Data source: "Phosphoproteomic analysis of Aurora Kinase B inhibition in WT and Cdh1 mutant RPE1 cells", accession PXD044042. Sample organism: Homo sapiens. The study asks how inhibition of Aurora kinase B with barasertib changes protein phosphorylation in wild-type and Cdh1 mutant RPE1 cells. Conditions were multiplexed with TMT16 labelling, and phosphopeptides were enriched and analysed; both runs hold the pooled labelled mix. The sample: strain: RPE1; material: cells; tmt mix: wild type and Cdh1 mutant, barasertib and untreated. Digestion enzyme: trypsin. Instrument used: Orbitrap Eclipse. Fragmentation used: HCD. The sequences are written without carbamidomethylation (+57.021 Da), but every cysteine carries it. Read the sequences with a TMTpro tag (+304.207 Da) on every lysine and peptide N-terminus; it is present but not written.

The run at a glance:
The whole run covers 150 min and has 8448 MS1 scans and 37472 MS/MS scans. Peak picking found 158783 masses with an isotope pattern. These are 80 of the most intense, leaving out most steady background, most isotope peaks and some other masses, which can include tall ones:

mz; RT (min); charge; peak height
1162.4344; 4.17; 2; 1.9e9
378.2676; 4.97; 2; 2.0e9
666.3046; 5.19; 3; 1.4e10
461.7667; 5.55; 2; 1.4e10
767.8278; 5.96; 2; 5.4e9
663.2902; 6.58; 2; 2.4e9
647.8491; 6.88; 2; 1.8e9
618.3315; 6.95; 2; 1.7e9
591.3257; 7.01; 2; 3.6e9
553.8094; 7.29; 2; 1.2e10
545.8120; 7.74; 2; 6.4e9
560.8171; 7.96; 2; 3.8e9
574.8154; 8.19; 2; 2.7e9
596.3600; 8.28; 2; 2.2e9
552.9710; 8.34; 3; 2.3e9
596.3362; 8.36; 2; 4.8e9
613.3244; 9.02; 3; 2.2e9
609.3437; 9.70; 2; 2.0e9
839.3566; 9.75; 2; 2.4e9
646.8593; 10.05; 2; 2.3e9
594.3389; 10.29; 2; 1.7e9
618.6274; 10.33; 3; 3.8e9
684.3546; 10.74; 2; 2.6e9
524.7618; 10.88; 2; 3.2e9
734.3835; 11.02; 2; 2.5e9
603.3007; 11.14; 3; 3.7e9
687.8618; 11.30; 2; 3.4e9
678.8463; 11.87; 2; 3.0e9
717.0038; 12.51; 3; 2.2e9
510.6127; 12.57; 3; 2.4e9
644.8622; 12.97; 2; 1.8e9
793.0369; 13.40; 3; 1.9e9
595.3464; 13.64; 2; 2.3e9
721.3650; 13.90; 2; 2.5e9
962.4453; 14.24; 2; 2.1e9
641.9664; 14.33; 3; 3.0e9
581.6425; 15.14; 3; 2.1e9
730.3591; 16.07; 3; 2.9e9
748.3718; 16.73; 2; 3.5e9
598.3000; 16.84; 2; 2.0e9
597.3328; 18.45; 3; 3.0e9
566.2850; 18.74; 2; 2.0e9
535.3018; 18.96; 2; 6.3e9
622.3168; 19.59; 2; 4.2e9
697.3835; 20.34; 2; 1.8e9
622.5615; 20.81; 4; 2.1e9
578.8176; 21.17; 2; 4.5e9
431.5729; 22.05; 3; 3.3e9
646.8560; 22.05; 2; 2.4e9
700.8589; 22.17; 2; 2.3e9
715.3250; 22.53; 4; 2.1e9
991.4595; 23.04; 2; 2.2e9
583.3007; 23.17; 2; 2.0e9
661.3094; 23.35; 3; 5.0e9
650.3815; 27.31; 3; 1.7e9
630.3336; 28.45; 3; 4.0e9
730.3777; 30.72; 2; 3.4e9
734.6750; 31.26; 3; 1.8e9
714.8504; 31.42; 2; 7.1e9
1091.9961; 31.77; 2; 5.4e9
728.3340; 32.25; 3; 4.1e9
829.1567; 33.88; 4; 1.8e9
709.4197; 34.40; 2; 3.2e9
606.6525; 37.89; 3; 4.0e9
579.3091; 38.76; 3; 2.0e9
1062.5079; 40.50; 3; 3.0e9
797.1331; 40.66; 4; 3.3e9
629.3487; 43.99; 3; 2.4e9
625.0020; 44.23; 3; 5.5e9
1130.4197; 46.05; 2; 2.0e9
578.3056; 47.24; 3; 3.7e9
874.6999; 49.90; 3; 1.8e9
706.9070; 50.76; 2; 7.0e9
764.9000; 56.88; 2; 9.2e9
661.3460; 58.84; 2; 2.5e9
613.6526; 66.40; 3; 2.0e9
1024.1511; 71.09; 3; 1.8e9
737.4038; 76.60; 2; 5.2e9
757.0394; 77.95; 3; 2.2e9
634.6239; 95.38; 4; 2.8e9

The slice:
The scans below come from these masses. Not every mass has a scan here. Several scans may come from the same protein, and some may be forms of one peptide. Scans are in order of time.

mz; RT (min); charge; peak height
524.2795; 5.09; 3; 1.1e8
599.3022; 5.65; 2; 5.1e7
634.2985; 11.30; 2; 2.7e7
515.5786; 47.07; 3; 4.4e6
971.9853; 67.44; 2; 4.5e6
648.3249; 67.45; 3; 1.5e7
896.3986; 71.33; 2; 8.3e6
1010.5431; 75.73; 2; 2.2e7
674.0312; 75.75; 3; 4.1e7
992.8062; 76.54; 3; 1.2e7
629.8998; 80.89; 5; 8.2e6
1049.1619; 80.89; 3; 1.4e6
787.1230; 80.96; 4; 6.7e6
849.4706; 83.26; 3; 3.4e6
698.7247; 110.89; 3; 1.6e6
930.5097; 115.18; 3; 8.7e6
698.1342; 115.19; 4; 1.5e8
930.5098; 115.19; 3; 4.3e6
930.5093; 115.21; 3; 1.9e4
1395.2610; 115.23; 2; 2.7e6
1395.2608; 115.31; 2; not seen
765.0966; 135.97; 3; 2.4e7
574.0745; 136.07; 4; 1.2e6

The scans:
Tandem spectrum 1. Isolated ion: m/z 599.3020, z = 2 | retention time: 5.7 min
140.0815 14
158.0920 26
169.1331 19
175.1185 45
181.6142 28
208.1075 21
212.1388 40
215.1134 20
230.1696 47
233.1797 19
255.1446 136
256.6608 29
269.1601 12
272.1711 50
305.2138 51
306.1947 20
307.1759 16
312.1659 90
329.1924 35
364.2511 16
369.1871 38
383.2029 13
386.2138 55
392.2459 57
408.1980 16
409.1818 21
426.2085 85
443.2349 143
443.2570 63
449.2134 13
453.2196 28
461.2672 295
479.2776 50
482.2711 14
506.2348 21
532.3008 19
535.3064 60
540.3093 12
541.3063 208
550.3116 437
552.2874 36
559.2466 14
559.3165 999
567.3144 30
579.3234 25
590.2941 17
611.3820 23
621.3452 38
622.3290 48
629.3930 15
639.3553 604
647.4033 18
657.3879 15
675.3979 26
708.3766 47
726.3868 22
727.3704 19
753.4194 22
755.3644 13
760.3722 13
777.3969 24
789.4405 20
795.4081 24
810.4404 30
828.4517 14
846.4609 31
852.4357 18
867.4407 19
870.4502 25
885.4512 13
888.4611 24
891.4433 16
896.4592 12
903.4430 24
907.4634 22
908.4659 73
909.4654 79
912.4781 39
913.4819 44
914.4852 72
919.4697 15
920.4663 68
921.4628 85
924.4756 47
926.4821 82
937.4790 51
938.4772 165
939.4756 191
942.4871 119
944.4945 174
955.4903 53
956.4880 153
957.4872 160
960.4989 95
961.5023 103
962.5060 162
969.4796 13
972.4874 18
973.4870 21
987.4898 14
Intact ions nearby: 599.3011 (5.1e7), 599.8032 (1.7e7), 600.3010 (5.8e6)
Assignment: SS(+79.97)PVGGGPR (98%)
Source protein: Cdc42 effector protein 1 (CDC42EP1, Q00587)
Fragment ions: 175.1185 y1 | 272.1711 y2 | 329.1924 y3 | 386.2138 y4 | 443.2349 y5 | 639.3553 y7 | 392.2459 b1 | 559.2466 b2 | 755.3644 b4 | 158.0920 y1-NH3 | 255.1446 y2-NH3 | 312.1659 y3-NH3 | 369.1871 y4-NH3 | 426.2085 y5-NH3 | 622.3290 y7-NH3 | 708.3766 y8-H3PO4 | 461.2672 b2-H3PO4 | 657.3879 b4-H3PO4 | 828.4517 b7-H3PO4 | 364.2511 a1 | 727.3704 a4 | 550.3116 precursor-H3PO4++ | 590.2941 precursor-H2O++ | 305.2138 tag ion

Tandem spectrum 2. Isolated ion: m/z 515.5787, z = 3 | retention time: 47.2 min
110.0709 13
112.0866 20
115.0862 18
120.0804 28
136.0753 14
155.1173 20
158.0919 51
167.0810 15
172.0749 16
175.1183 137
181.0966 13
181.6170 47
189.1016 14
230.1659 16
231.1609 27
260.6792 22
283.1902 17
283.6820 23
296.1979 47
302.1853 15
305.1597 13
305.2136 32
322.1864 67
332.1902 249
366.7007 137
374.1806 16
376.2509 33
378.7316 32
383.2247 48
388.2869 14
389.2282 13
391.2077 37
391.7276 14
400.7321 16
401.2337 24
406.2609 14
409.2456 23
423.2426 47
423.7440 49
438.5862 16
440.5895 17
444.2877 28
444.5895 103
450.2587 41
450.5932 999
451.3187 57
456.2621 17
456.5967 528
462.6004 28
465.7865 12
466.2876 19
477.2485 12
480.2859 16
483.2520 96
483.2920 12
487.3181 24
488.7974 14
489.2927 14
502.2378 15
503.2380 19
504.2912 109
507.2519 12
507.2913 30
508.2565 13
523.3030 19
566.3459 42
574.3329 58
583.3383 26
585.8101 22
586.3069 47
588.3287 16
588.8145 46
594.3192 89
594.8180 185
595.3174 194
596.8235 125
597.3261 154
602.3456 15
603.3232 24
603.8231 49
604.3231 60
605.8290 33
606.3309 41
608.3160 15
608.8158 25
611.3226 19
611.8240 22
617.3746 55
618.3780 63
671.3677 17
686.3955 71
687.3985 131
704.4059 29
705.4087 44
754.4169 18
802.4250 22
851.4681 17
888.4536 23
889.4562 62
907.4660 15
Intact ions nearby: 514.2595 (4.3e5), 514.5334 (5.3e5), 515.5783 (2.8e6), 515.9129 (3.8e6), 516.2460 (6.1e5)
Assignment: RSDS(+79.97)LLS(+79.97)FR (85%) / RS(+79.97)DSLLS(+79.97)FR (10%)
These differ only in where the modification sits.
Source protein: Cdc42 effector protein 1 (CDC42EP1, Q00587)
Fragment ions for the first candidate: 175.1183 y1 | 322.1864 y2 | 231.1609 b1++ | 332.1902 b3++ | 158.0919 y1-NH3 | 305.1597 y2-NH3 | 391.2077 y3-H3PO4 | 504.2912 y4-H3PO4 | 617.3746 y5-H3PO4 | 366.7007 b4-H3PO4++ | 423.2426 b5-H3PO4++ | 112.0866 imm R-NH3 | 120.0804 imm F | 305.2136 tag ion | 423.7440 b5-H3PO4++ 13C

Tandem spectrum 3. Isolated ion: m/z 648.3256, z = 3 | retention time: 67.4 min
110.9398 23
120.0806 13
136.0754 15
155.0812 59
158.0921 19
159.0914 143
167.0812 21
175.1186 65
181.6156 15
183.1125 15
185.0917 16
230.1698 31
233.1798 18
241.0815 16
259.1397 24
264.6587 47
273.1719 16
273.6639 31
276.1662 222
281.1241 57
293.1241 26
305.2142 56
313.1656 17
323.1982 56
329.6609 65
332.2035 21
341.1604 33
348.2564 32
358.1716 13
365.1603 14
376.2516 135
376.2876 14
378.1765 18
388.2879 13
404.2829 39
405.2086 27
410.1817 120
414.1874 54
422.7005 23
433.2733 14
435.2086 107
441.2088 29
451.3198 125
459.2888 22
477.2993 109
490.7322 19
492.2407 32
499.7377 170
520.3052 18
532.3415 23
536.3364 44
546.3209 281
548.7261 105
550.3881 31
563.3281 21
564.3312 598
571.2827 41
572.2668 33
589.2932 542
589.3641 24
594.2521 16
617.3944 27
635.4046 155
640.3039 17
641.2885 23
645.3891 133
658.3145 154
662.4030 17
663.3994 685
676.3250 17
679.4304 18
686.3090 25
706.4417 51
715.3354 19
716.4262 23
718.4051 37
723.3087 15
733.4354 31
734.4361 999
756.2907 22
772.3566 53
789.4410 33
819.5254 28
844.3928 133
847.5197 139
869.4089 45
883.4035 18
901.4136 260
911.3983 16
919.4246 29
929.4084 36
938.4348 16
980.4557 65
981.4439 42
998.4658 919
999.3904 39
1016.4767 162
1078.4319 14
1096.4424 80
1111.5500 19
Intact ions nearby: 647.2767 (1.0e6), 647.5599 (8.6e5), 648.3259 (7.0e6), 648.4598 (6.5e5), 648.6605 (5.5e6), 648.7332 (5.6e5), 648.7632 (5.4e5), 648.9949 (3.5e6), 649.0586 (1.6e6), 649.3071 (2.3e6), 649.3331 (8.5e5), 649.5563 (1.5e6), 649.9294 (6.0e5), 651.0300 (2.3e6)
Assignment: ATSVALPGWS(+79.97)PSETR (99%)
Source protein: Serine/threonine-protein kinase N2 (PKN2, Q16513)
Fragment ions: 175.1186 y1 | 276.1662 y2 | 405.2086 y3 | 492.2407 y4 | 589.2932 y5 | 756.2907 y6 | 999.3904 y8 | 1096.4424 y9 | 548.7261 y9++ | 376.2516 b1 | 477.2993 b2 | 564.3312 b3 | 663.3994 b4 | 734.4361 b5 | 847.5197 b6 | 158.0921 y1-NH3 | 259.1397 y2-NH3 | 571.2827 y5-H2O | 572.2668 y5-NH3 | 658.3145 y6-H3PO4 | 329.6609 y6-H3PO4++ | 844.3928 y7-H3PO4 | 422.7005 y7-H3PO4++ | 901.4136 y8-H3PO4 | 998.4658 y9-H3PO4 | 1078.4319 y9-H2O | 499.7377 y9-H3PO4++ | 1111.5500 y10-H3PO4 | 459.2888 b2-H2O | 546.3209 b3-H2O | 645.3891 b4-H2O | 716.4262 b5-H2O | 348.2564 a1 | 536.3364 a3 | 635.4046 a4 | 706.4417 a5 | 819.5254 a6 | 155.0812 int. PG | 167.0812 int. PS-H2O | 185.0917 int. PS | 341.1604 int. PGW | 159.0914 imm W | 305.2142 tag ion

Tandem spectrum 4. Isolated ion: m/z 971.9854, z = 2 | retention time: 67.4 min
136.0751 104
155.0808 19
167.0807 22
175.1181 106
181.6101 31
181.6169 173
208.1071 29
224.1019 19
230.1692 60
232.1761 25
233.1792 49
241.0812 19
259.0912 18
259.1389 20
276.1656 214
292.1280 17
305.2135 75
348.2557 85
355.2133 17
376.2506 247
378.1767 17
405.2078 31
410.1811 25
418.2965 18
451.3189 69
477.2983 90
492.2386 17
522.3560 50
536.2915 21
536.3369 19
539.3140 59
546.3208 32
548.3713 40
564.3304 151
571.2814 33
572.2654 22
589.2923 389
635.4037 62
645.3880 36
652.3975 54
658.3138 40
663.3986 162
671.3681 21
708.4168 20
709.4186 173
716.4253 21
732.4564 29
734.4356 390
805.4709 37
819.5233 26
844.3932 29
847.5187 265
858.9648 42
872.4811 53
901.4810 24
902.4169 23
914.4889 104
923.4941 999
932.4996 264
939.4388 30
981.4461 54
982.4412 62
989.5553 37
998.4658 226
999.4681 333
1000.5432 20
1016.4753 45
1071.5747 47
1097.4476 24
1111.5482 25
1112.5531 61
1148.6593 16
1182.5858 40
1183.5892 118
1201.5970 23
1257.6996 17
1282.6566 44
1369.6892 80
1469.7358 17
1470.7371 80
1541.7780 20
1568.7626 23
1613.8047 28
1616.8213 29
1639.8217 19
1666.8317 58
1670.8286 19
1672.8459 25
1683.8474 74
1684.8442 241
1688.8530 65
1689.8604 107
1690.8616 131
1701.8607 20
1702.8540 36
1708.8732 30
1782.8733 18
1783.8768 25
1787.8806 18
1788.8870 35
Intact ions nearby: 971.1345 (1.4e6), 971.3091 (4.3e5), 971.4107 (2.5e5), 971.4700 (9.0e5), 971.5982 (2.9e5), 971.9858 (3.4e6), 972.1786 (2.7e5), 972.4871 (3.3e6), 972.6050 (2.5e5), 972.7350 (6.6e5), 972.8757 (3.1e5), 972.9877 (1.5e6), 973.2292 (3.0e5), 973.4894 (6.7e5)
Same neutral mass as scan 3, in a different charge state and at about the same time. Shared peaks include that scan's b4, b5, b6, y1, y2, y3, y4 and y5.
Assignment: ATSVALPGWS(+79.97)PSETR (99%)
Source protein: Serine/threonine-protein kinase N2 (PKN2, Q16513)
Fragment ions: 175.1181 y1 | 276.1656 y2 | 405.2078 y3 | 492.2386 y4 | 589.2923 y5 | 376.2506 b1 | 477.2983 b2 | 564.3304 b3 | 663.3986 b4 | 734.4356 b5 | 847.5187 b6 | 259.1389 y2-NH3 | 571.2814 y5-H2O | 572.2654 y5-NH3 | 658.3138 y6-H3PO4 | 844.3932 y7-H3PO4 | 998.4658 y9-H3PO4 | 1111.5482 y10-H3PO4 | 1182.5858 y11-H3PO4 | 1469.7358 y14-H3PO4 | 546.3208 b3-H2O | 645.3880 b4-H2O | 716.4253 b5-H2O | 348.2557 a1 | 536.3369 a3 | 635.4037 a4 | 819.5233 a6 | 305.2135 tag ion

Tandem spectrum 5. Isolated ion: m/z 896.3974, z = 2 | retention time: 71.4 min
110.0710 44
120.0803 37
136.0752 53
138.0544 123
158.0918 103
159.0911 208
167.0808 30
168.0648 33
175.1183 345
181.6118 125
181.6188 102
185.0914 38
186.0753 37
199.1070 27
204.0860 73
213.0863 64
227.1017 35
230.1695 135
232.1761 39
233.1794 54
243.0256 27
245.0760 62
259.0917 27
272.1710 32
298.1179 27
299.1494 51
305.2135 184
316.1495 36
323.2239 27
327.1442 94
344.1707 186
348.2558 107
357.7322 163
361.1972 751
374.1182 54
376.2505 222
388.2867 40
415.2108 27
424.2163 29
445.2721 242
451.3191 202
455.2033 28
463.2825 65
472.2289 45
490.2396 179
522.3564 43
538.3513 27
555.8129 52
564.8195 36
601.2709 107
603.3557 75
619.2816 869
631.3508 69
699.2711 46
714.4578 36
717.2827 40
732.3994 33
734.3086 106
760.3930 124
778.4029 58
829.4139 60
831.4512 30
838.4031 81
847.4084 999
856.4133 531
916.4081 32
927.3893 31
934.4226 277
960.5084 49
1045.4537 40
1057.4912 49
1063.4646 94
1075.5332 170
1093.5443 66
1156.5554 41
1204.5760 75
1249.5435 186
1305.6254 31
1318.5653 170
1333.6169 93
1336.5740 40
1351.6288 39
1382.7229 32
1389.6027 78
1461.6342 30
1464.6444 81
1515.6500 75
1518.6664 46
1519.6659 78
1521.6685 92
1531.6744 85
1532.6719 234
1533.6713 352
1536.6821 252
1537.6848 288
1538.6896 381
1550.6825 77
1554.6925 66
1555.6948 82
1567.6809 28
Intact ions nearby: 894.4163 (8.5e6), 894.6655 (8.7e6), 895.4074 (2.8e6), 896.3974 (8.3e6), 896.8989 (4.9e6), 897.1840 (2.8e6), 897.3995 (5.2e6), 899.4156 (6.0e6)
Assignment: AS(+79.97)WESLDEEWR (99%)
Source protein: Cdc42 effector protein 1 (CDC42EP1, Q00587)
Fragment ions: 175.1183 y1 | 361.1972 y2 | 490.2396 y3 | 619.2816 y4 | 734.3086 y5 | 934.4226 y7 | 1063.4646 y8 | 1249.5435 y9 | 376.2505 b1 | 158.0918 y1-NH3 | 344.1707 y2-NH3 | 472.2289 y3-H2O | 601.2709 y4-H2O | 717.2827 y5-NH3 | 916.4081 y7-H2O | 1045.4537 y8-H2O | 1318.5653 y10-H3PO4 | 445.2721 b2-H3PO4 | 631.3508 b3-H3PO4 | 760.3930 b4-H3PO4 | 927.3893 b5-H2O | 960.5084 b6-H3PO4 | 1075.5332 b7-H3PO4 | 1204.5760 b8-H3PO4 | 1333.6169 b9-H3PO4 | 348.2558 a1 | 245.0760 int. DE | 259.0917 int. EE | 316.1495 int. SLD | 374.1182 int. DEE | 159.0911 imm W | 305.2135 tag ion

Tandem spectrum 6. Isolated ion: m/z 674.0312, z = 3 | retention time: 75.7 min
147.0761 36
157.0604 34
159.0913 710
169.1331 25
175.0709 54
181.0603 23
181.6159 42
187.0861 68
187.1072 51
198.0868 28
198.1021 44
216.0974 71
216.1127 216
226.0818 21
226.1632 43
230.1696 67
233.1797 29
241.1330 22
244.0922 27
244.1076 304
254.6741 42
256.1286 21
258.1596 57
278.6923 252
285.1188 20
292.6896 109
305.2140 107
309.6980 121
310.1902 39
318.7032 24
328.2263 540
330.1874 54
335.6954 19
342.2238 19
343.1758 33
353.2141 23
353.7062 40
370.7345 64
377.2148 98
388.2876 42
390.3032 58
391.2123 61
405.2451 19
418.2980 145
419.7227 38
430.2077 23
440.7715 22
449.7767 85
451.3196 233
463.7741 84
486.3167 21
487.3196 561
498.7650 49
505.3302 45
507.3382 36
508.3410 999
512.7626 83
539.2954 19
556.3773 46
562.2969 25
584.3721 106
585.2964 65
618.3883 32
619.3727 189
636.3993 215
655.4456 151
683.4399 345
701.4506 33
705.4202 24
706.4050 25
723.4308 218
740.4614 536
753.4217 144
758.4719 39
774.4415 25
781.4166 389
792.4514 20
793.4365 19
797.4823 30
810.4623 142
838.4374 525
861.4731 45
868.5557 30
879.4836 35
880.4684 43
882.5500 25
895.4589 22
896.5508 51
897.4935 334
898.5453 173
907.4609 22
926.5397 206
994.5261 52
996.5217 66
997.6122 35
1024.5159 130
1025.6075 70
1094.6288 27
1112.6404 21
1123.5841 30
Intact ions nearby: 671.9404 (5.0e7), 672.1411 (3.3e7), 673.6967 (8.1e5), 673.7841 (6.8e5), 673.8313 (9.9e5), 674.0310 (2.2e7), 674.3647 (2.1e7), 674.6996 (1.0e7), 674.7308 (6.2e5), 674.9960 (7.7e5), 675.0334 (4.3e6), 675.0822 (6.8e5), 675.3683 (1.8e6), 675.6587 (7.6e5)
Assignment: LS(+79.97)PVGWVSSSQGK (99%)
Source protein: Cdc42 effector protein 1 (CDC42EP1, Q00587)
Fragment ions: 451.3196 y1 | 226.1632 y1++ | 508.3410 y2 | 254.6741 y2++ | 636.3993 y3 | 318.7032 y3++ | 723.4308 y4 | 810.4623 y5 | 897.4935 y6 | 418.2980 b1 | 585.2964 b2 | 781.4166 b4 | 838.4374 b5 | 1024.5159 b6 | 1123.5841 b7 | 618.3883 y3-H2O | 619.3727 y3-NH3 | 310.1902 y3-NH3++ | 705.4202 y4-H2O | 706.4050 y4-NH3 | 353.2141 y4-H2O++ | 353.7062 y4-NH3++ | 792.4514 y5-H2O | 793.4365 y5-NH3 | 879.4836 y6-H2O | 880.4684 y6-NH3 | 487.3196 b2-H3PO4 | 584.3721 b3-H3PO4 | 683.4399 b4-H3PO4 | 740.4614 b5-H3PO4 | 926.5397 b6-H3PO4 | 1025.6075 b7-H3PO4 | 1112.6404 b8-H3PO4 | 390.3032 a1 | 753.4217 a4 | 996.5217 a6 | 147.0761 int. SS-CO | 157.0604 int. SS-H2O | 175.0709 int. SS | 187.1072 int. VS | 198.0868 int. SQ-H2O | 216.0974 int. SQ | 216.1127 int. GW-CO | 244.1076 int. GW | 343.1758 int. VGW | 430.2077 int. GWVS | 539.2954 int. PVGWV | 159.0913 imm W | 305.2140 tag ion

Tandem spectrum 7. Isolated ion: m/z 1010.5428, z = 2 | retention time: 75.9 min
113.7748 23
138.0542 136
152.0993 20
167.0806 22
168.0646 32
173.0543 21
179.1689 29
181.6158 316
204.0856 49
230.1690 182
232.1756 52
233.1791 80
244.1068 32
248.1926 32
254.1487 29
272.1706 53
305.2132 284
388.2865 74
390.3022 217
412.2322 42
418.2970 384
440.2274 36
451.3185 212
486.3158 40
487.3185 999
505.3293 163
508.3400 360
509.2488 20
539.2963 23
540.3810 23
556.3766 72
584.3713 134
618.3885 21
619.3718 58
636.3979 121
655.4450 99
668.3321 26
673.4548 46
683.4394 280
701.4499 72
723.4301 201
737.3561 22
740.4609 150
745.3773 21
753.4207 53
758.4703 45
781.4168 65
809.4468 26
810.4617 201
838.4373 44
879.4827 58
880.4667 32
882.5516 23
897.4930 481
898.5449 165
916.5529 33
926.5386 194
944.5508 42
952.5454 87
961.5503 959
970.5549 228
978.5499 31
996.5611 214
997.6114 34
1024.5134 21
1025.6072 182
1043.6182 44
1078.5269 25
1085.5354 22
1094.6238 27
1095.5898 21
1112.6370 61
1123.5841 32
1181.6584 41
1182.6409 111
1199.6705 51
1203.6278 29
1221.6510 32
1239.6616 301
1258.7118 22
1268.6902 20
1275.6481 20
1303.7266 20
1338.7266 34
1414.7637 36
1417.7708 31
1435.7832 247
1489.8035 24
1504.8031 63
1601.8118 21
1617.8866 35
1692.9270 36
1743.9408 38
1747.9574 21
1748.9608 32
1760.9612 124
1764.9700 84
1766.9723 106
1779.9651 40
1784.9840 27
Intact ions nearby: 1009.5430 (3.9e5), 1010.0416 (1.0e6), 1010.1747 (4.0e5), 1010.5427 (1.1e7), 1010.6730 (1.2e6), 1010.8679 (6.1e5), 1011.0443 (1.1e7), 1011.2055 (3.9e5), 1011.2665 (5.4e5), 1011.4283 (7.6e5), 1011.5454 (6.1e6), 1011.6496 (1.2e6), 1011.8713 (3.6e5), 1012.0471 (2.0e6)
The same neutral mass as scan 6, at another charge and at about the same time. Recurring here: scan 6's b6, b7, y1, y2, y3, y4, y5 and y6.
Assignment: LS(+79.97)PVGWVSSSQGK (99%)
Source protein: Cdc42 effector protein 1 (CDC42EP1, Q00587)
Fragment ions: 451.3185 y1 | 508.3400 y2 | 636.3979 y3 | 723.4301 y4 | 810.4617 y5 | 897.4930 y6 | 996.5611 y7 | 1182.6409 y8 | 1239.6616 y9 | 1338.7266 y10 | 1435.7832 y11 | 418.2970 b1 | 781.4168 b4 | 838.4373 b5 | 1024.5134 b6 | 1123.5841 b7 | 618.3885 y3-H2O | 619.3718 y3-NH3 | 879.4827 y6-H2O | 880.4667 y6-NH3 | 978.5499 y7-H2O | 1221.6510 y9-H2O | 1417.7708 y11-H2O | 1504.8031 y12-H3PO4 | 487.3185 b2-H3PO4 | 584.3713 b3-H3PO4 | 683.4394 b4-H3PO4 | 740.4609 b5-H3PO4 | 926.5386 b6-H3PO4 | 1025.6072 b7-H3PO4 | 1112.6370 b8-H3PO4 | 1199.6705 b9-H3PO4 | 1414.7637 b11-H3PO4 | 390.3022 a1 | 753.4207 a4 | 1095.5898 a7 | 961.5503 precursor-H3PO4++ | 244.1068 int. GW | 254.1487 int. PVG | 440.2274 int. PVGW | 539.2963 int. PVGWV | 305.2132 tag ion

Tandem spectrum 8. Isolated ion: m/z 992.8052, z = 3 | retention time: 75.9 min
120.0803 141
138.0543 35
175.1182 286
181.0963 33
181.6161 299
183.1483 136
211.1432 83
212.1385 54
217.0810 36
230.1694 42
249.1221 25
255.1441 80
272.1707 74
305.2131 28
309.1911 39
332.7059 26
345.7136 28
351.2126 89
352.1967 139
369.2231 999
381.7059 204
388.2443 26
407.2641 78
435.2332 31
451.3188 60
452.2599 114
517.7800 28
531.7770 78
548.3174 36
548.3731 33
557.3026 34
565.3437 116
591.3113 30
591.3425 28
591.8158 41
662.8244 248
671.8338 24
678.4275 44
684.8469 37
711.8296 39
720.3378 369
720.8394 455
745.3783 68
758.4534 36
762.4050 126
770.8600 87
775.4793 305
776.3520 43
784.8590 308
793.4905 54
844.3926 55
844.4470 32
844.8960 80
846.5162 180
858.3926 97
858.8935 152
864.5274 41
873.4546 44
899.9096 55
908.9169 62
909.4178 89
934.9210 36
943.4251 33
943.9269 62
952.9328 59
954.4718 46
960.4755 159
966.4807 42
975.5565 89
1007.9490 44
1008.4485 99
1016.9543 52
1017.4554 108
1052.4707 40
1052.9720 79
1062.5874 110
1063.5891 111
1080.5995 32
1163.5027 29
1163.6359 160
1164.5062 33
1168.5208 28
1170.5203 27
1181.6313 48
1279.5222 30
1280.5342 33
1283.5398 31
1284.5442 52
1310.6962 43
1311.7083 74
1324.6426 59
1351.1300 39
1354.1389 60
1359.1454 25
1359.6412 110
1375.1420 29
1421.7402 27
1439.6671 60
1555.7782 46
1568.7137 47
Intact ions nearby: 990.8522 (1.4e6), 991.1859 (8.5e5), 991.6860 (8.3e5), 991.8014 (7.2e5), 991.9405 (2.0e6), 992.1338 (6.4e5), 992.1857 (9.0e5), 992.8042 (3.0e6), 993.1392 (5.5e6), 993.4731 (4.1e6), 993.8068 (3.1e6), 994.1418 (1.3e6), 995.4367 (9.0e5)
Assignment: GREDVSNFDDEFTSEAPILT(+79.97)PPR (99%)
Source protein: Serine/threonine-protein kinase N2 (PKN2, Q16513)
Fragment ions: 175.1182 y1 | 272.1707 y2 | 369.2231 y3 | 873.4546 y7 | 762.4050 b4 | 381.7059 b4++ | 531.7770 b7++ | 1324.6426 b9 | 662.8244 b9++ | 1439.6671 b10 | 720.3378 b10++ | 1568.7137 b11 | 784.8590 b11++ | 858.3926 b12++ | 908.9169 b13++ | 1016.9543 b15++ | 1052.4707 b16++ | 255.1441 y2-NH3 | 351.2126 y3-H2O | 352.1967 y3-NH3 | 452.2599 y4-H3PO4 | 565.3437 y5-H3PO4 | 678.4275 y6-H3PO4 | 775.4793 y7-H3PO4 | 388.2443 y7-H3PO4++ | 846.5162 y8-H3PO4 | 975.5565 y9-H3PO4 | 1062.5874 y10-H3PO4 | 1163.6359 y11-H3PO4 | 1310.6962 y12-H3PO4 | 745.3783 b4-NH3 | 844.4470 b5-NH3 | 711.8296 b10-NH3++ | 776.3520 b11-NH3++ | 899.9096 b13-H2O++ | 943.4251 b14-H2O++ | 943.9269 b14-NH3++ | 1007.9490 b15-H2O++ | 1008.4485 b15-NH3++ | 183.1483 int. PI-CO | 211.1432 int. PI | 217.0810 int. SE | 249.1221 int. FT | 120.0803 imm F | 305.2131 tag ion | 720.8394 b10++ 13C | 858.8935 b12++ 13C | 909.4178 b13++ 13C | 1017.4554 b15++ 13C | 1052.9720 b16++ 13C | 1063.5891 y10-H3PO4 13C

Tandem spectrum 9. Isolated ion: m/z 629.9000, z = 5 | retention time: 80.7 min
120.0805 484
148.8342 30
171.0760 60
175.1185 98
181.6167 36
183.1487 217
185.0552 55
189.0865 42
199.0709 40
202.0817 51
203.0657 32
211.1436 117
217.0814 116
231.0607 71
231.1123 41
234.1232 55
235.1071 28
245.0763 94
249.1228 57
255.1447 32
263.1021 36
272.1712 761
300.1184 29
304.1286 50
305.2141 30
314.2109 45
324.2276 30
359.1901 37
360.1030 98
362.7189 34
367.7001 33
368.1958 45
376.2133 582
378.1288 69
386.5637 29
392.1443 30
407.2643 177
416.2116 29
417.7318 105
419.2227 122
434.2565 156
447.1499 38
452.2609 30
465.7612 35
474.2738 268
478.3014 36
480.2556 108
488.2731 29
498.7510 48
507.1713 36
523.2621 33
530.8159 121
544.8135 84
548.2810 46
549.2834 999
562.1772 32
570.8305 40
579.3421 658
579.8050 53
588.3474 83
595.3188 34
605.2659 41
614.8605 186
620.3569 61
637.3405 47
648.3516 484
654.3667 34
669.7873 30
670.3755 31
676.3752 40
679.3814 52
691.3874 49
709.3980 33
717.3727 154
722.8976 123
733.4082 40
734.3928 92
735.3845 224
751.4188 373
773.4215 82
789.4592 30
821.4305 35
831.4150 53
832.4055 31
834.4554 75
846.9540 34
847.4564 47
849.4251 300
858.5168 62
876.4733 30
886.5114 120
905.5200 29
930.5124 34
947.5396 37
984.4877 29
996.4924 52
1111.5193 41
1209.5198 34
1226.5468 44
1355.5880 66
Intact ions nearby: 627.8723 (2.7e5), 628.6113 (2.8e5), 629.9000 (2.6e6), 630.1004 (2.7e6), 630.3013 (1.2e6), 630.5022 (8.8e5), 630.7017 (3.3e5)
Assignment: EDVSNFDDEFTSEAPILT(+79.97)PPREPR (99%)
Source protein: Serine/threonine-protein kinase N2 (PKN2, Q16513)
Fragment ions: 175.1185 y1 | 272.1712 y2 | 654.3667 y5 | 751.4188 y6 | 376.2133 y6++ | 523.2621 y8++ | 579.8050 y9++ | 419.2227 y10+++ | 434.2565 b1 | 549.2834 b2 | 648.3516 b3 | 735.3845 b4 | 849.4251 b5 | 996.4924 b6 | 1111.5193 b7 | 1226.5468 b8 | 1355.5880 b9 | 255.1447 y2-NH3 | 637.3405 y5-NH3 | 733.4082 y6-H2O | 734.3928 y6-NH3 | 367.7001 y6-NH3++ | 834.4554 y7-H3PO4 | 417.7318 y7-H3PO4++ | 947.5396 y8-H3PO4 | 474.2738 y8-H3PO4++ | 530.8159 y9-H3PO4++ | 579.3421 y10-H3PO4++ | 614.8605 y11-H3PO4++ | 679.3814 y12-H3PO4++ | 722.8976 y13-H3PO4++ | 773.4215 y14-H3PO4++ | 846.9540 y15-H3PO4++ | 717.3727 b4-H2O | 831.4150 b5-H2O | 832.4055 b5-NH3 | 1209.5198 b8-NH3 | 620.3569 a3 | 821.4305 a5 | 171.0760 int. TS-H2O | 183.1487 int. PI-CO | 189.0865 int. TS | 199.0709 int. SE-H2O | 202.0817 int. SN | 203.0657 int. DD-CO | 211.1436 int. PI | 217.0814 int. SE | 231.0607 int. DD | 231.1123 int. FT-H2O | 235.1071 int. FD-CO | 245.0763 int. DE | 249.1228 int. FT | 263.1021 int. FD | 324.2276 int. PIL | 360.1030 int. DDE | 378.1288 int. FDD | 392.1443 int. DEF | 480.2556 int. PPRE | 507.1713 int. FDDE | 120.0805 imm F | 305.2141 tag ion | 847.4564 y15-H3PO4++ 13C

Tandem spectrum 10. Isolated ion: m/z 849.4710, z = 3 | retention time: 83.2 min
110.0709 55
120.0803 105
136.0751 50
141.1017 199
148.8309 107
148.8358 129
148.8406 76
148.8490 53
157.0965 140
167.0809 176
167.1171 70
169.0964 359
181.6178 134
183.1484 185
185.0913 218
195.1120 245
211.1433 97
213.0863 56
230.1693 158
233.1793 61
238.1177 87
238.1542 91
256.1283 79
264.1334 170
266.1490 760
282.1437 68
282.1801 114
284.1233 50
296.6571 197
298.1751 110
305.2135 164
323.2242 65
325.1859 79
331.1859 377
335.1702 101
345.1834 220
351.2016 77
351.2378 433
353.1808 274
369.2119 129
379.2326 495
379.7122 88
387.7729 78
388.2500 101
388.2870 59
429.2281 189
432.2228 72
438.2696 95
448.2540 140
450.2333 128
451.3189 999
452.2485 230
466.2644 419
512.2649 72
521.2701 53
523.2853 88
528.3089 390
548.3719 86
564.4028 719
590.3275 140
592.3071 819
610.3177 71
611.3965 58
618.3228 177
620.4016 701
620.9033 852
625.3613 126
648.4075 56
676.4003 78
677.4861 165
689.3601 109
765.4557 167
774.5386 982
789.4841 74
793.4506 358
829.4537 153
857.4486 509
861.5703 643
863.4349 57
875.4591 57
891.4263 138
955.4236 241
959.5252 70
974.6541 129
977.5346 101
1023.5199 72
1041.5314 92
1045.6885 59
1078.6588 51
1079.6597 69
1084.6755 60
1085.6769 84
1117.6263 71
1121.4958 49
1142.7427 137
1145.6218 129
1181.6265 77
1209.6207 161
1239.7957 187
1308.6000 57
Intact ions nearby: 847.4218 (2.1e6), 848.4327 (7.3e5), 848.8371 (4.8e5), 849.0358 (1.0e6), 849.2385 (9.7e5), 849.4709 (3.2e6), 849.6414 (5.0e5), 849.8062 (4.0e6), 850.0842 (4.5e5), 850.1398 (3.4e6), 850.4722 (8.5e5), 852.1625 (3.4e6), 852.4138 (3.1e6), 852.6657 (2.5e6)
Assignment: M(+15.99)AS(+79.97)PPAPSPAPPAISPIIK (99%)
Source protein: Cdc42 effector protein 1 (CDC42EP1, Q00587)
Fragment ions: 451.3189 y1 | 564.4028 y2 | 677.4861 y3 | 774.5386 y4 | 387.7729 y4++ | 861.5703 y5 | 974.6541 y6 | 1045.6885 y7 | 1142.7427 y8 | 1239.7957 y9 | 620.4016 y9++ | 452.2485 b1 | 523.2853 b2 | 955.4236 b6 | 611.3965 y9-H2O++ | 592.3071 b3-H3PO4 | 689.3601 b4-H3PO4 | 857.4486 b6-H3PO4 | 891.4263 b6-CH4SO | 1041.5314 b8-H3PO4 | 1121.4958 b8-H2O | 1209.6207 b10-H3PO4 | 238.1177 int. APS-H2O | 256.1283 int. APS | 264.1334 int. PSP-H2O | 266.1490 int. PPA | 282.1437 int. PSP | 282.1801 int. PAI | 298.1751 int. ISP | 353.1808 int. PAPS | 369.2119 int. PAIS | 379.2326 int. PPAI | 450.2333 int. PPAPS | 466.2644 int. PPAIS | 521.2701 int. PAPSPA | 305.2135 tag ion | 620.9033 y9++ 13C

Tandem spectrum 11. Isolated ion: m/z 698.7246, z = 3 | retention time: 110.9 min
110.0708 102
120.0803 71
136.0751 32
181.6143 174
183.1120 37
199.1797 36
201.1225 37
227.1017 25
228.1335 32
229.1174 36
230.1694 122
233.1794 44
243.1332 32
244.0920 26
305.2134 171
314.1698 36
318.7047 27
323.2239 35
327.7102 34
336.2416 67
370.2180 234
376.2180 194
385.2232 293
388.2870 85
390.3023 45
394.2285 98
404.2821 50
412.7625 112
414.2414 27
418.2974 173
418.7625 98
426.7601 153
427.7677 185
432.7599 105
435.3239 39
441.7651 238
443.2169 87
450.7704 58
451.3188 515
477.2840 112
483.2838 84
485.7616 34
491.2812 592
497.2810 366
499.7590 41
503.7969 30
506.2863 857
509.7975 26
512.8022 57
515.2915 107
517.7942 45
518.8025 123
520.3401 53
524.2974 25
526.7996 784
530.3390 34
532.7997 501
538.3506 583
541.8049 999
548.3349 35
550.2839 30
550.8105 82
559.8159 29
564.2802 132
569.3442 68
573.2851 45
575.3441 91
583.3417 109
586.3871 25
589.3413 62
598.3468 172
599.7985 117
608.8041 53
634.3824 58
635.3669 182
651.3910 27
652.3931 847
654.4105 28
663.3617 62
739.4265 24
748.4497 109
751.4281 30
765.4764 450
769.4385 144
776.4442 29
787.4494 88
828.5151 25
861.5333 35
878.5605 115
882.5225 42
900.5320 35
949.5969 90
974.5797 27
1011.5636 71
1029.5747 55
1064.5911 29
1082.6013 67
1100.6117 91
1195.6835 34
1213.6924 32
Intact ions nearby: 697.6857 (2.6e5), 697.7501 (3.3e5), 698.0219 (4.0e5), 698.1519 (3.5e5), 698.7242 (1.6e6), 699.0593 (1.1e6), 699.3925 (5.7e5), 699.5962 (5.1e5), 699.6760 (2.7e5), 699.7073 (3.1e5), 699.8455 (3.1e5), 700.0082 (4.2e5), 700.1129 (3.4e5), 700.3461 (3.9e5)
Assignment: unassigned

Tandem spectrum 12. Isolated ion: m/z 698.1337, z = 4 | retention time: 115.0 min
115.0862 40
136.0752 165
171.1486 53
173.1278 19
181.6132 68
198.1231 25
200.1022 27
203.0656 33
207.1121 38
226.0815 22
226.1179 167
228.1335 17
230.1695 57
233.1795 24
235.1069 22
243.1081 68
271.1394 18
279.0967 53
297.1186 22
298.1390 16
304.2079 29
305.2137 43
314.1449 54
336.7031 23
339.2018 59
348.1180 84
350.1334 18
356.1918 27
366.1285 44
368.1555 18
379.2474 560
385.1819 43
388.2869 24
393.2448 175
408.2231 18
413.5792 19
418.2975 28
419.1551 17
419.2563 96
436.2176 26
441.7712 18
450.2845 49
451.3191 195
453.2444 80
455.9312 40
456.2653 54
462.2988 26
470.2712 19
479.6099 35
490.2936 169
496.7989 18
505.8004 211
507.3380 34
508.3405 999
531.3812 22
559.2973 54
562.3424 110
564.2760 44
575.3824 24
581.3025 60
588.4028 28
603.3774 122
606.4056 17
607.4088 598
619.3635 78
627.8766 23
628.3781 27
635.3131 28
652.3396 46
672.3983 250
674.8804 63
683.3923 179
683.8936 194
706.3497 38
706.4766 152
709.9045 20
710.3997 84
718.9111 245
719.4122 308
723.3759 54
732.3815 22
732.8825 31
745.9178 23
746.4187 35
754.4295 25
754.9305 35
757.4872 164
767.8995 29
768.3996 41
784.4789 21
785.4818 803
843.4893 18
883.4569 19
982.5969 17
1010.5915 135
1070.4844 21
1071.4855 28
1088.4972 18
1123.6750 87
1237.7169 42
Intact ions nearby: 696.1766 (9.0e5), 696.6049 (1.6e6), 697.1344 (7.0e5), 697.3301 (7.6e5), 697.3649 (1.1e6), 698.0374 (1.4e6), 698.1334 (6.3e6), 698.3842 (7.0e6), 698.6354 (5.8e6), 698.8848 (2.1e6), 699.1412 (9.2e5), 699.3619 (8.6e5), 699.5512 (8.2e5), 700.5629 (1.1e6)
Assignment: NAIS(+79.97)LPQLNQAAYDSLVVGK (99%)
Source protein: Cdc42 effector protein 1 (CDC42EP1, Q00587)
Fragment ions: 451.3191 y1 | 508.3405 y2 | 607.4088 y3 | 304.2079 y3++ | 706.4766 y4 | 419.2563 b1 | 490.2936 b2 | 603.3774 b3 | 883.4569 b5 | 619.3635 y9-H2O++ | 718.9111 y11-H2O++ | 672.3983 b4-H3PO4 | 785.4818 b5-H3PO4 | 1123.6750 b8-H3PO4 | 1237.7169 b9-H3PO4 | 462.2988 a2 | 575.3824 a3 | 198.1231 int. PQ-CO | 200.1022 int. QA | 203.0656 int. DS | 207.1121 int. AY-CO | 226.1179 int. PQ | 228.1335 int. LN | 235.1069 int. AY | 243.1081 int. NQ | 271.1394 int. QAA | 279.0967 int. YD | 314.1449 int. NQA | 339.2018 int. LPQ | 348.1180 int. YDS-H2O | 350.1334 int. AYD | 356.1918 int. QLN | 366.1285 int. YDS | 385.1819 int. NQAA | 453.2444 int. PQLN | 581.3025 int. PQLNQ | 652.3396 int. PQLNQA | 136.0752 imm Y | 305.2137 tag ion | 719.4122 y11-H2O++ 13C

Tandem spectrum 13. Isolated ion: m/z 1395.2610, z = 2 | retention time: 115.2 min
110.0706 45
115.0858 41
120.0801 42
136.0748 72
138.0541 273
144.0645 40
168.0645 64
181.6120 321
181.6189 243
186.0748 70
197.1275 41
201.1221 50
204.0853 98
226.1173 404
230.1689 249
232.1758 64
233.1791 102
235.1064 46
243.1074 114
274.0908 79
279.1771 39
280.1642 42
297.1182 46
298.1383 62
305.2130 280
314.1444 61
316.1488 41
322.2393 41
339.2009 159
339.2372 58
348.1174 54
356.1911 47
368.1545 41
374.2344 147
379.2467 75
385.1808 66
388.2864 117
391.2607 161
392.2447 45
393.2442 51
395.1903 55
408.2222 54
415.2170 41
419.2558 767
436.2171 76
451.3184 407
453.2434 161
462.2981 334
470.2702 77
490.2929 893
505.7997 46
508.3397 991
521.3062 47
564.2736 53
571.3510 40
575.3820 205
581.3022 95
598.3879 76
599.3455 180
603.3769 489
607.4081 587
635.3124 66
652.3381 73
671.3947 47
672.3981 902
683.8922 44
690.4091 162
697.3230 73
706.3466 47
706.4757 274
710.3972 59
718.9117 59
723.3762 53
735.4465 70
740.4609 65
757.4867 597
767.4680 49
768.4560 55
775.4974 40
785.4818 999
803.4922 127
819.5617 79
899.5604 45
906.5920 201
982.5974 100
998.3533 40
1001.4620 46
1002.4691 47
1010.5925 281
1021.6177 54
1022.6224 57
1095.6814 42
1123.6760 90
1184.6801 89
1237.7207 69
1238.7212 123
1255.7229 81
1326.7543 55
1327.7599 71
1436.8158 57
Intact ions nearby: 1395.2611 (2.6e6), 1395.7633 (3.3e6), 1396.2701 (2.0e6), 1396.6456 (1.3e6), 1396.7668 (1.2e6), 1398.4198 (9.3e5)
The same neutral mass as scan 12, at another charge and at about the same time. Shared peaks include scan 12's b1, b2, b3, y1, y2, y3 and y4.
Assignment: NAIS(+79.97)LPQLNQAAYDSLVVGK (99%)
Source protein: Cdc42 effector protein 1 (CDC42EP1, Q00587)
Fragment ions: 451.3184 y1 | 508.3397 y2 | 607.4081 y3 | 706.4757 y4 | 819.5617 y5 | 906.5920 y6 | 1021.6177 y7 | 1184.6801 y8 | 1255.7229 y9 | 1326.7543 y10 | 419.2558 b1 | 490.2929 b2 | 603.3769 b3 | 718.9117 y11-H2O++ | 672.3981 b4-H3PO4 | 785.4818 b5-H3PO4 | 1123.6760 b8-H3PO4 | 1237.7207 b9-H3PO4 | 1436.8158 b11-H3PO4 | 391.2607 a1 | 462.2981 a2 | 575.3820 a3 | 201.1221 int. SL | 226.1173 int. PQ | 235.1064 int. AY | 243.1074 int. NQ | 298.1383 int. DSL-H2O | 314.1444 int. NQA | 316.1488 int. DSL | 339.2009 int. LPQ | 356.1911 int. QLN | 385.1808 int. NQAA | 415.2170 int. DSLV | 453.2434 int. PQLN | 581.3022 int. PQLNQ | 652.3381 int. PQLNQA | 136.0748 imm Y | 305.2130 tag ion | 1022.6224 y7 13C | 1327.7599 y10 13C

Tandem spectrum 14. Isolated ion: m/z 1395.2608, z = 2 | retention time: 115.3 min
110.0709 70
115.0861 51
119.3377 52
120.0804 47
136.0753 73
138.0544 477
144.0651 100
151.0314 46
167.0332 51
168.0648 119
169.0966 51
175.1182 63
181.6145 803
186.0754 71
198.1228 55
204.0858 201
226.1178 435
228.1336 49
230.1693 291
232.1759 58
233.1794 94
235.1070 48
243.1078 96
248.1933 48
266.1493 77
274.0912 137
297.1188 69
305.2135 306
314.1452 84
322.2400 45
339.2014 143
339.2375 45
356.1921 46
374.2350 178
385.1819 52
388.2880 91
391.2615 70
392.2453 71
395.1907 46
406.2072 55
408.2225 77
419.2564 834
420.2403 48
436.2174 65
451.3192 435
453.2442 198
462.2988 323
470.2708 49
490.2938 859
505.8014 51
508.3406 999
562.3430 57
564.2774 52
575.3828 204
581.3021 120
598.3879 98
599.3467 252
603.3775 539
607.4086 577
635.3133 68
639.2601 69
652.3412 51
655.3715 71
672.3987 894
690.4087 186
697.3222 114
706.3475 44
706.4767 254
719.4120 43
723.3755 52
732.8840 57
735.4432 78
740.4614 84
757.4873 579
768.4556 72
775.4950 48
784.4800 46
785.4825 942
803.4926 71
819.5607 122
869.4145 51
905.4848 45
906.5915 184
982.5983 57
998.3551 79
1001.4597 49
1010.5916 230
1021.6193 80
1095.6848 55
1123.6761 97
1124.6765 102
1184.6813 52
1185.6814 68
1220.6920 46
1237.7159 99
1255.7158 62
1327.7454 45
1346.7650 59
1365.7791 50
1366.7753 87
The same precursor as scan 13 and at about the same time. Recurring here: scan 13's y2, y3, y4, y5, y6, y7, y8 and y9.
Assignment: NAIS(+79.97)LPQLNQAAYDSLVVGK (99%)
Source protein: Cdc42 effector protein 1 (CDC42EP1, Q00587)
Fragment ions: 451.3192 y1 | 508.3406 y2 | 607.4086 y3 | 706.4767 y4 | 819.5607 y5 | 906.5915 y6 | 1021.6193 y7 | 1184.6813 y8 | 1255.7158 y9 | 419.2564 b1 | 490.2938 b2 | 603.3775 b3 | 655.3715 y10-NH3++ | 672.3987 b4-H3PO4 | 785.4825 b5-H3PO4 | 1123.6761 b8-H3PO4 | 1237.7159 b9-H3PO4 | 1365.7791 b10-H3PO4 | 391.2615 a1 | 462.2988 a2 | 575.3828 a3 | 198.1228 int. PQ-CO | 226.1178 int. PQ | 228.1336 int. LN | 235.1070 int. AY | 243.1078 int. NQ | 314.1452 int. NQA | 339.2014 int. LPQ | 356.1921 int. QLN | 385.1819 int. NQAA | 453.2442 int. PQLN | 581.3021 int. PQLNQ | 652.3412 int. PQLNQA | 136.0753 imm Y | 305.2135 tag ion | 1124.6765 b8-H3PO4 13C | 1185.6814 y8 13C

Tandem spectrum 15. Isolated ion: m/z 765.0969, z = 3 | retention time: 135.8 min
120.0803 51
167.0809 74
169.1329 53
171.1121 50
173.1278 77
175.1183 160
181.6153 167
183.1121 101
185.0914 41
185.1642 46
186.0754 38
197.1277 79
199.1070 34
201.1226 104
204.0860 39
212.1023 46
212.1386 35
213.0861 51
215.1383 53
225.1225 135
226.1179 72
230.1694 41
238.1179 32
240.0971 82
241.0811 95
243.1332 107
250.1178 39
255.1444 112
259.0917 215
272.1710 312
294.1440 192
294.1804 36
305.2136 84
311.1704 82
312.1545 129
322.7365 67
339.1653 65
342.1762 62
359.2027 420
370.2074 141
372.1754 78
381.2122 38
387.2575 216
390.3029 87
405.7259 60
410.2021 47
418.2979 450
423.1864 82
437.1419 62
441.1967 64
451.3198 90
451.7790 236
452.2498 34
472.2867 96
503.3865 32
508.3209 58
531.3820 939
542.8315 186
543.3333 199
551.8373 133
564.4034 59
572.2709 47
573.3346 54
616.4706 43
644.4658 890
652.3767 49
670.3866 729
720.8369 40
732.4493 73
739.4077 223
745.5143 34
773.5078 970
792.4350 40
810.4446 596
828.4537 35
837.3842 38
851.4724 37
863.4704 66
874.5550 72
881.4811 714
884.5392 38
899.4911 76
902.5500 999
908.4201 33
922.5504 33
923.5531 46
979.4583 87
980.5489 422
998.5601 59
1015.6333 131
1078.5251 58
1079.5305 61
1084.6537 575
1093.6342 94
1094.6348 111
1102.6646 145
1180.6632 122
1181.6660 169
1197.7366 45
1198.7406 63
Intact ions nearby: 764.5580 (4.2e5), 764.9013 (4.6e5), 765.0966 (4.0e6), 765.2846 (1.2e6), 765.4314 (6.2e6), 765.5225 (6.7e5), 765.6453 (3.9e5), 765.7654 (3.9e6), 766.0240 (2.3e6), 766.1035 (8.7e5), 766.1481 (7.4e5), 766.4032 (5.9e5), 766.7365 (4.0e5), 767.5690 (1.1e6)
Assignment: IIIEELSLVAAS(+79.97)PTLSPR (99%)
Source protein: Serine/threonine-protein kinase N2 (PKN2, Q16513)
Fragment ions: 175.1183 y1 | 272.1710 y2 | 359.2027 y3 | 472.2867 y4 | 573.3346 y5 | 670.3866 y6 | 837.3842 y7 | 908.4201 y8 | 979.4583 y9 | 1078.5251 y10 | 418.2979 b1 | 531.3820 b2 | 644.4658 b3 | 773.5078 b4 | 902.5500 b5 | 1015.6333 b6 | 1102.6646 b7 | 255.1444 y2-NH3 | 342.1762 y3-NH3 | 652.3767 y6-H2O | 739.4077 y7-H3PO4 | 370.2074 y7-H3PO4++ | 810.4446 y8-H3PO4 | 405.7259 y8-H3PO4++ | 881.4811 y9-H3PO4 | 980.5489 y10-H3PO4 | 1093.6342 y11-H3PO4 | 1180.6632 y12-H3PO4 | 884.5392 b5-H2O | 1084.6537 b7-H2O | 1197.7366 b8-H2O | 390.3029 a1 | 503.3865 a2 | 616.4706 a3 | 745.5143 a4 | 874.5550 a5 | 167.0809 int. SP-H2O | 171.1121 int. VA | 173.1278 int. LS-CO | 183.1121 int. LS-H2O | 185.0914 int. SP | 197.1277 int. TL-H2O | 199.1070 int. PT | 201.1226 int. LS | 215.1383 int. TL | 225.1225 int. IE-H2O | 241.0811 int. EE-H2O | 243.1332 int. IE | 259.0917 int. EE | 372.1754 int. IEE | 437.1419 int. AS(+79.97)PT | 305.2136 tag ion | 1079.5305 y10 13C | 1094.6348 y11-H3PO4 13C | 1181.6660 y12-H3PO4 13C | 1198.7406 b8-H2O 13C

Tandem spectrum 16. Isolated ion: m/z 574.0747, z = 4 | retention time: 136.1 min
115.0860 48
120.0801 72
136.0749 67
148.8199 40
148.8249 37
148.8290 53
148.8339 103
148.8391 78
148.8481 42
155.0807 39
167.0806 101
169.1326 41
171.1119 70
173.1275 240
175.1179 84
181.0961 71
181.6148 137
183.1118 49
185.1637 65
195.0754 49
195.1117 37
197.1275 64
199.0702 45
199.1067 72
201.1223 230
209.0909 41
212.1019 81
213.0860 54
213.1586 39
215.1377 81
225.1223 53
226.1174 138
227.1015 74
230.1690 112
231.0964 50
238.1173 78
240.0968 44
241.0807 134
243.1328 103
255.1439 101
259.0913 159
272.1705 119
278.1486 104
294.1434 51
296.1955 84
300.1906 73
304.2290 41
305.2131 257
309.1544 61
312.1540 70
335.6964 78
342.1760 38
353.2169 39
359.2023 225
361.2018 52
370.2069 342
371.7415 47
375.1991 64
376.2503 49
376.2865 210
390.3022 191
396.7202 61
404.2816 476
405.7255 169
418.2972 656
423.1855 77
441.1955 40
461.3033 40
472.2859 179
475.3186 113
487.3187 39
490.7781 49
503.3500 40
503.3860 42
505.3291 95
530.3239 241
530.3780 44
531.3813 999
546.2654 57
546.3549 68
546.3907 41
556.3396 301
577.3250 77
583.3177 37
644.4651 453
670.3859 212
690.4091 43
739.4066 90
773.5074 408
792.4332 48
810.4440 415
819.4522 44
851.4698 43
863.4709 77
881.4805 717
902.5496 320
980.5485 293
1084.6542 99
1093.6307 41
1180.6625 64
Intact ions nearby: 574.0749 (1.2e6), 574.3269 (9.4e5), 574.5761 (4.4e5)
Same neutral mass as scan 15, at another charge and at about the same time. Recurring here: that scan's b3, b4, b5, y1, y2, y3, y4 and y6.
Assignment: IIIEELSLVAAS(+79.97)PTLSPR (99%)
Source protein: Serine/threonine-protein kinase N2 (PKN2, Q16513)
Fragment ions: 175.1179 y1 | 272.1705 y2 | 359.2023 y3 | 472.2859 y4 | 670.3859 y6 | 335.6964 y6++ | 418.2972 b1 | 531.3813 b2 | 644.4651 b3 | 773.5074 b4 | 902.5496 b5 | 255.1439 y2-NH3 | 342.1760 y3-NH3 | 739.4066 y7-H3PO4 | 370.2069 y7-H3PO4++ | 810.4440 y8-H3PO4 | 405.7255 y8-H3PO4++ | 881.4805 y9-H3PO4 | 980.5485 y10-H3PO4 | 490.7781 y10-H3PO4++ | 1093.6307 y11-H3PO4 | 1180.6625 y12-H3PO4 | 1084.6542 b7-H2O | 390.3022 a1 | 503.3860 a2 | 171.1119 int. VA | 173.1275 int. LS-CO | 181.0961 int. PT-H2O | 183.1118 int. LS-H2O | 185.1637 int. LV-CO | 197.1275 int. TL-H2O | 199.1067 int. PT | 201.1223 int. LS | 213.1586 int. LV | 215.1377 int. TL | 225.1223 int. IE-H2O | 231.0964 int. EE-CO | 241.0807 int. EE-H2O | 243.1328 int. IE | 259.0913 int. EE | 300.1906 int. SLV | 305.2131 tag ion

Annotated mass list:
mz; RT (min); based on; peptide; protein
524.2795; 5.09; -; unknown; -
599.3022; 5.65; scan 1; SS(+79.97)PVGGGPR; CDC42EP1
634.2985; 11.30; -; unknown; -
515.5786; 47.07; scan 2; RSDS(+79.97)LLS(+79.97)FR (site uncertain); CDC42EP1
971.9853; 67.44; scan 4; ATSVALPGWS(+79.97)PSETR; PKN2
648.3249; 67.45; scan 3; ATSVALPGWS(+79.97)PSETR; PKN2
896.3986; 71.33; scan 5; AS(+79.97)WESLDEEWR; CDC42EP1
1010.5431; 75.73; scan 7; LS(+79.97)PVGWVSSSQGK; CDC42EP1
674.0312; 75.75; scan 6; LS(+79.97)PVGWVSSSQGK; CDC42EP1
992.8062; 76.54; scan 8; GREDVSNFDDEFTSEAPILT(+79.97)PPR; PKN2
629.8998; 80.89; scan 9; EDVSNFDDEFTSEAPILT(+79.97)PPREPR; PKN2
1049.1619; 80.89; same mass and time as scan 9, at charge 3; EDVSNFDDEFTSEAPILT(+79.97)PPREPR; PKN2
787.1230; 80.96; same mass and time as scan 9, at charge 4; EDVSNFDDEFTSEAPILT(+79.97)PPREPR; PKN2
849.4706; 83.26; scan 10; M(+15.99)AS(+79.97)PPAPSPAPPAISPIIK; CDC42EP1
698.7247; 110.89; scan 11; unknown; -
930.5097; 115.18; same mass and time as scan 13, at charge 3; NAIS(+79.97)LPQLNQAAYDSLVVGK; CDC42EP1
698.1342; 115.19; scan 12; NAIS(+79.97)LPQLNQAAYDSLVVGK; CDC42EP1
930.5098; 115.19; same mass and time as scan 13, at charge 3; NAIS(+79.97)LPQLNQAAYDSLVVGK; CDC42EP1
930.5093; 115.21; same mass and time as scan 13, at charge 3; NAIS(+79.97)LPQLNQAAYDSLVVGK; CDC42EP1
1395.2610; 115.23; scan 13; NAIS(+79.97)LPQLNQAAYDSLVVGK; CDC42EP1
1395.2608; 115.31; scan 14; NAIS(+79.97)LPQLNQAAYDSLVVGK; CDC42EP1
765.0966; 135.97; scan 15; IIIEELSLVAAS(+79.97)PTLSPR; PKN2
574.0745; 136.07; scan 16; IIIEELSLVAAS(+79.97)PTLSPR; PKN2

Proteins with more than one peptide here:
- Scans 1, 2, 5, 6, 7, 10, 12, 13 and 14: 6 peptides of Cdc42 effector protein 1 (CDC42EP1, Q00587). These scans cover residues 18-30, 99-137, 189-197, 302-310 and 349-359 of its 391 residues.
- Scans 3, 4, 8, 9, 15 and 16: 4 peptides of Serine/threonine-protein kinase N2 (PKN2, Q16513). These scans cover residues 291-308, 351-365 and 939-964 of its 984 residues.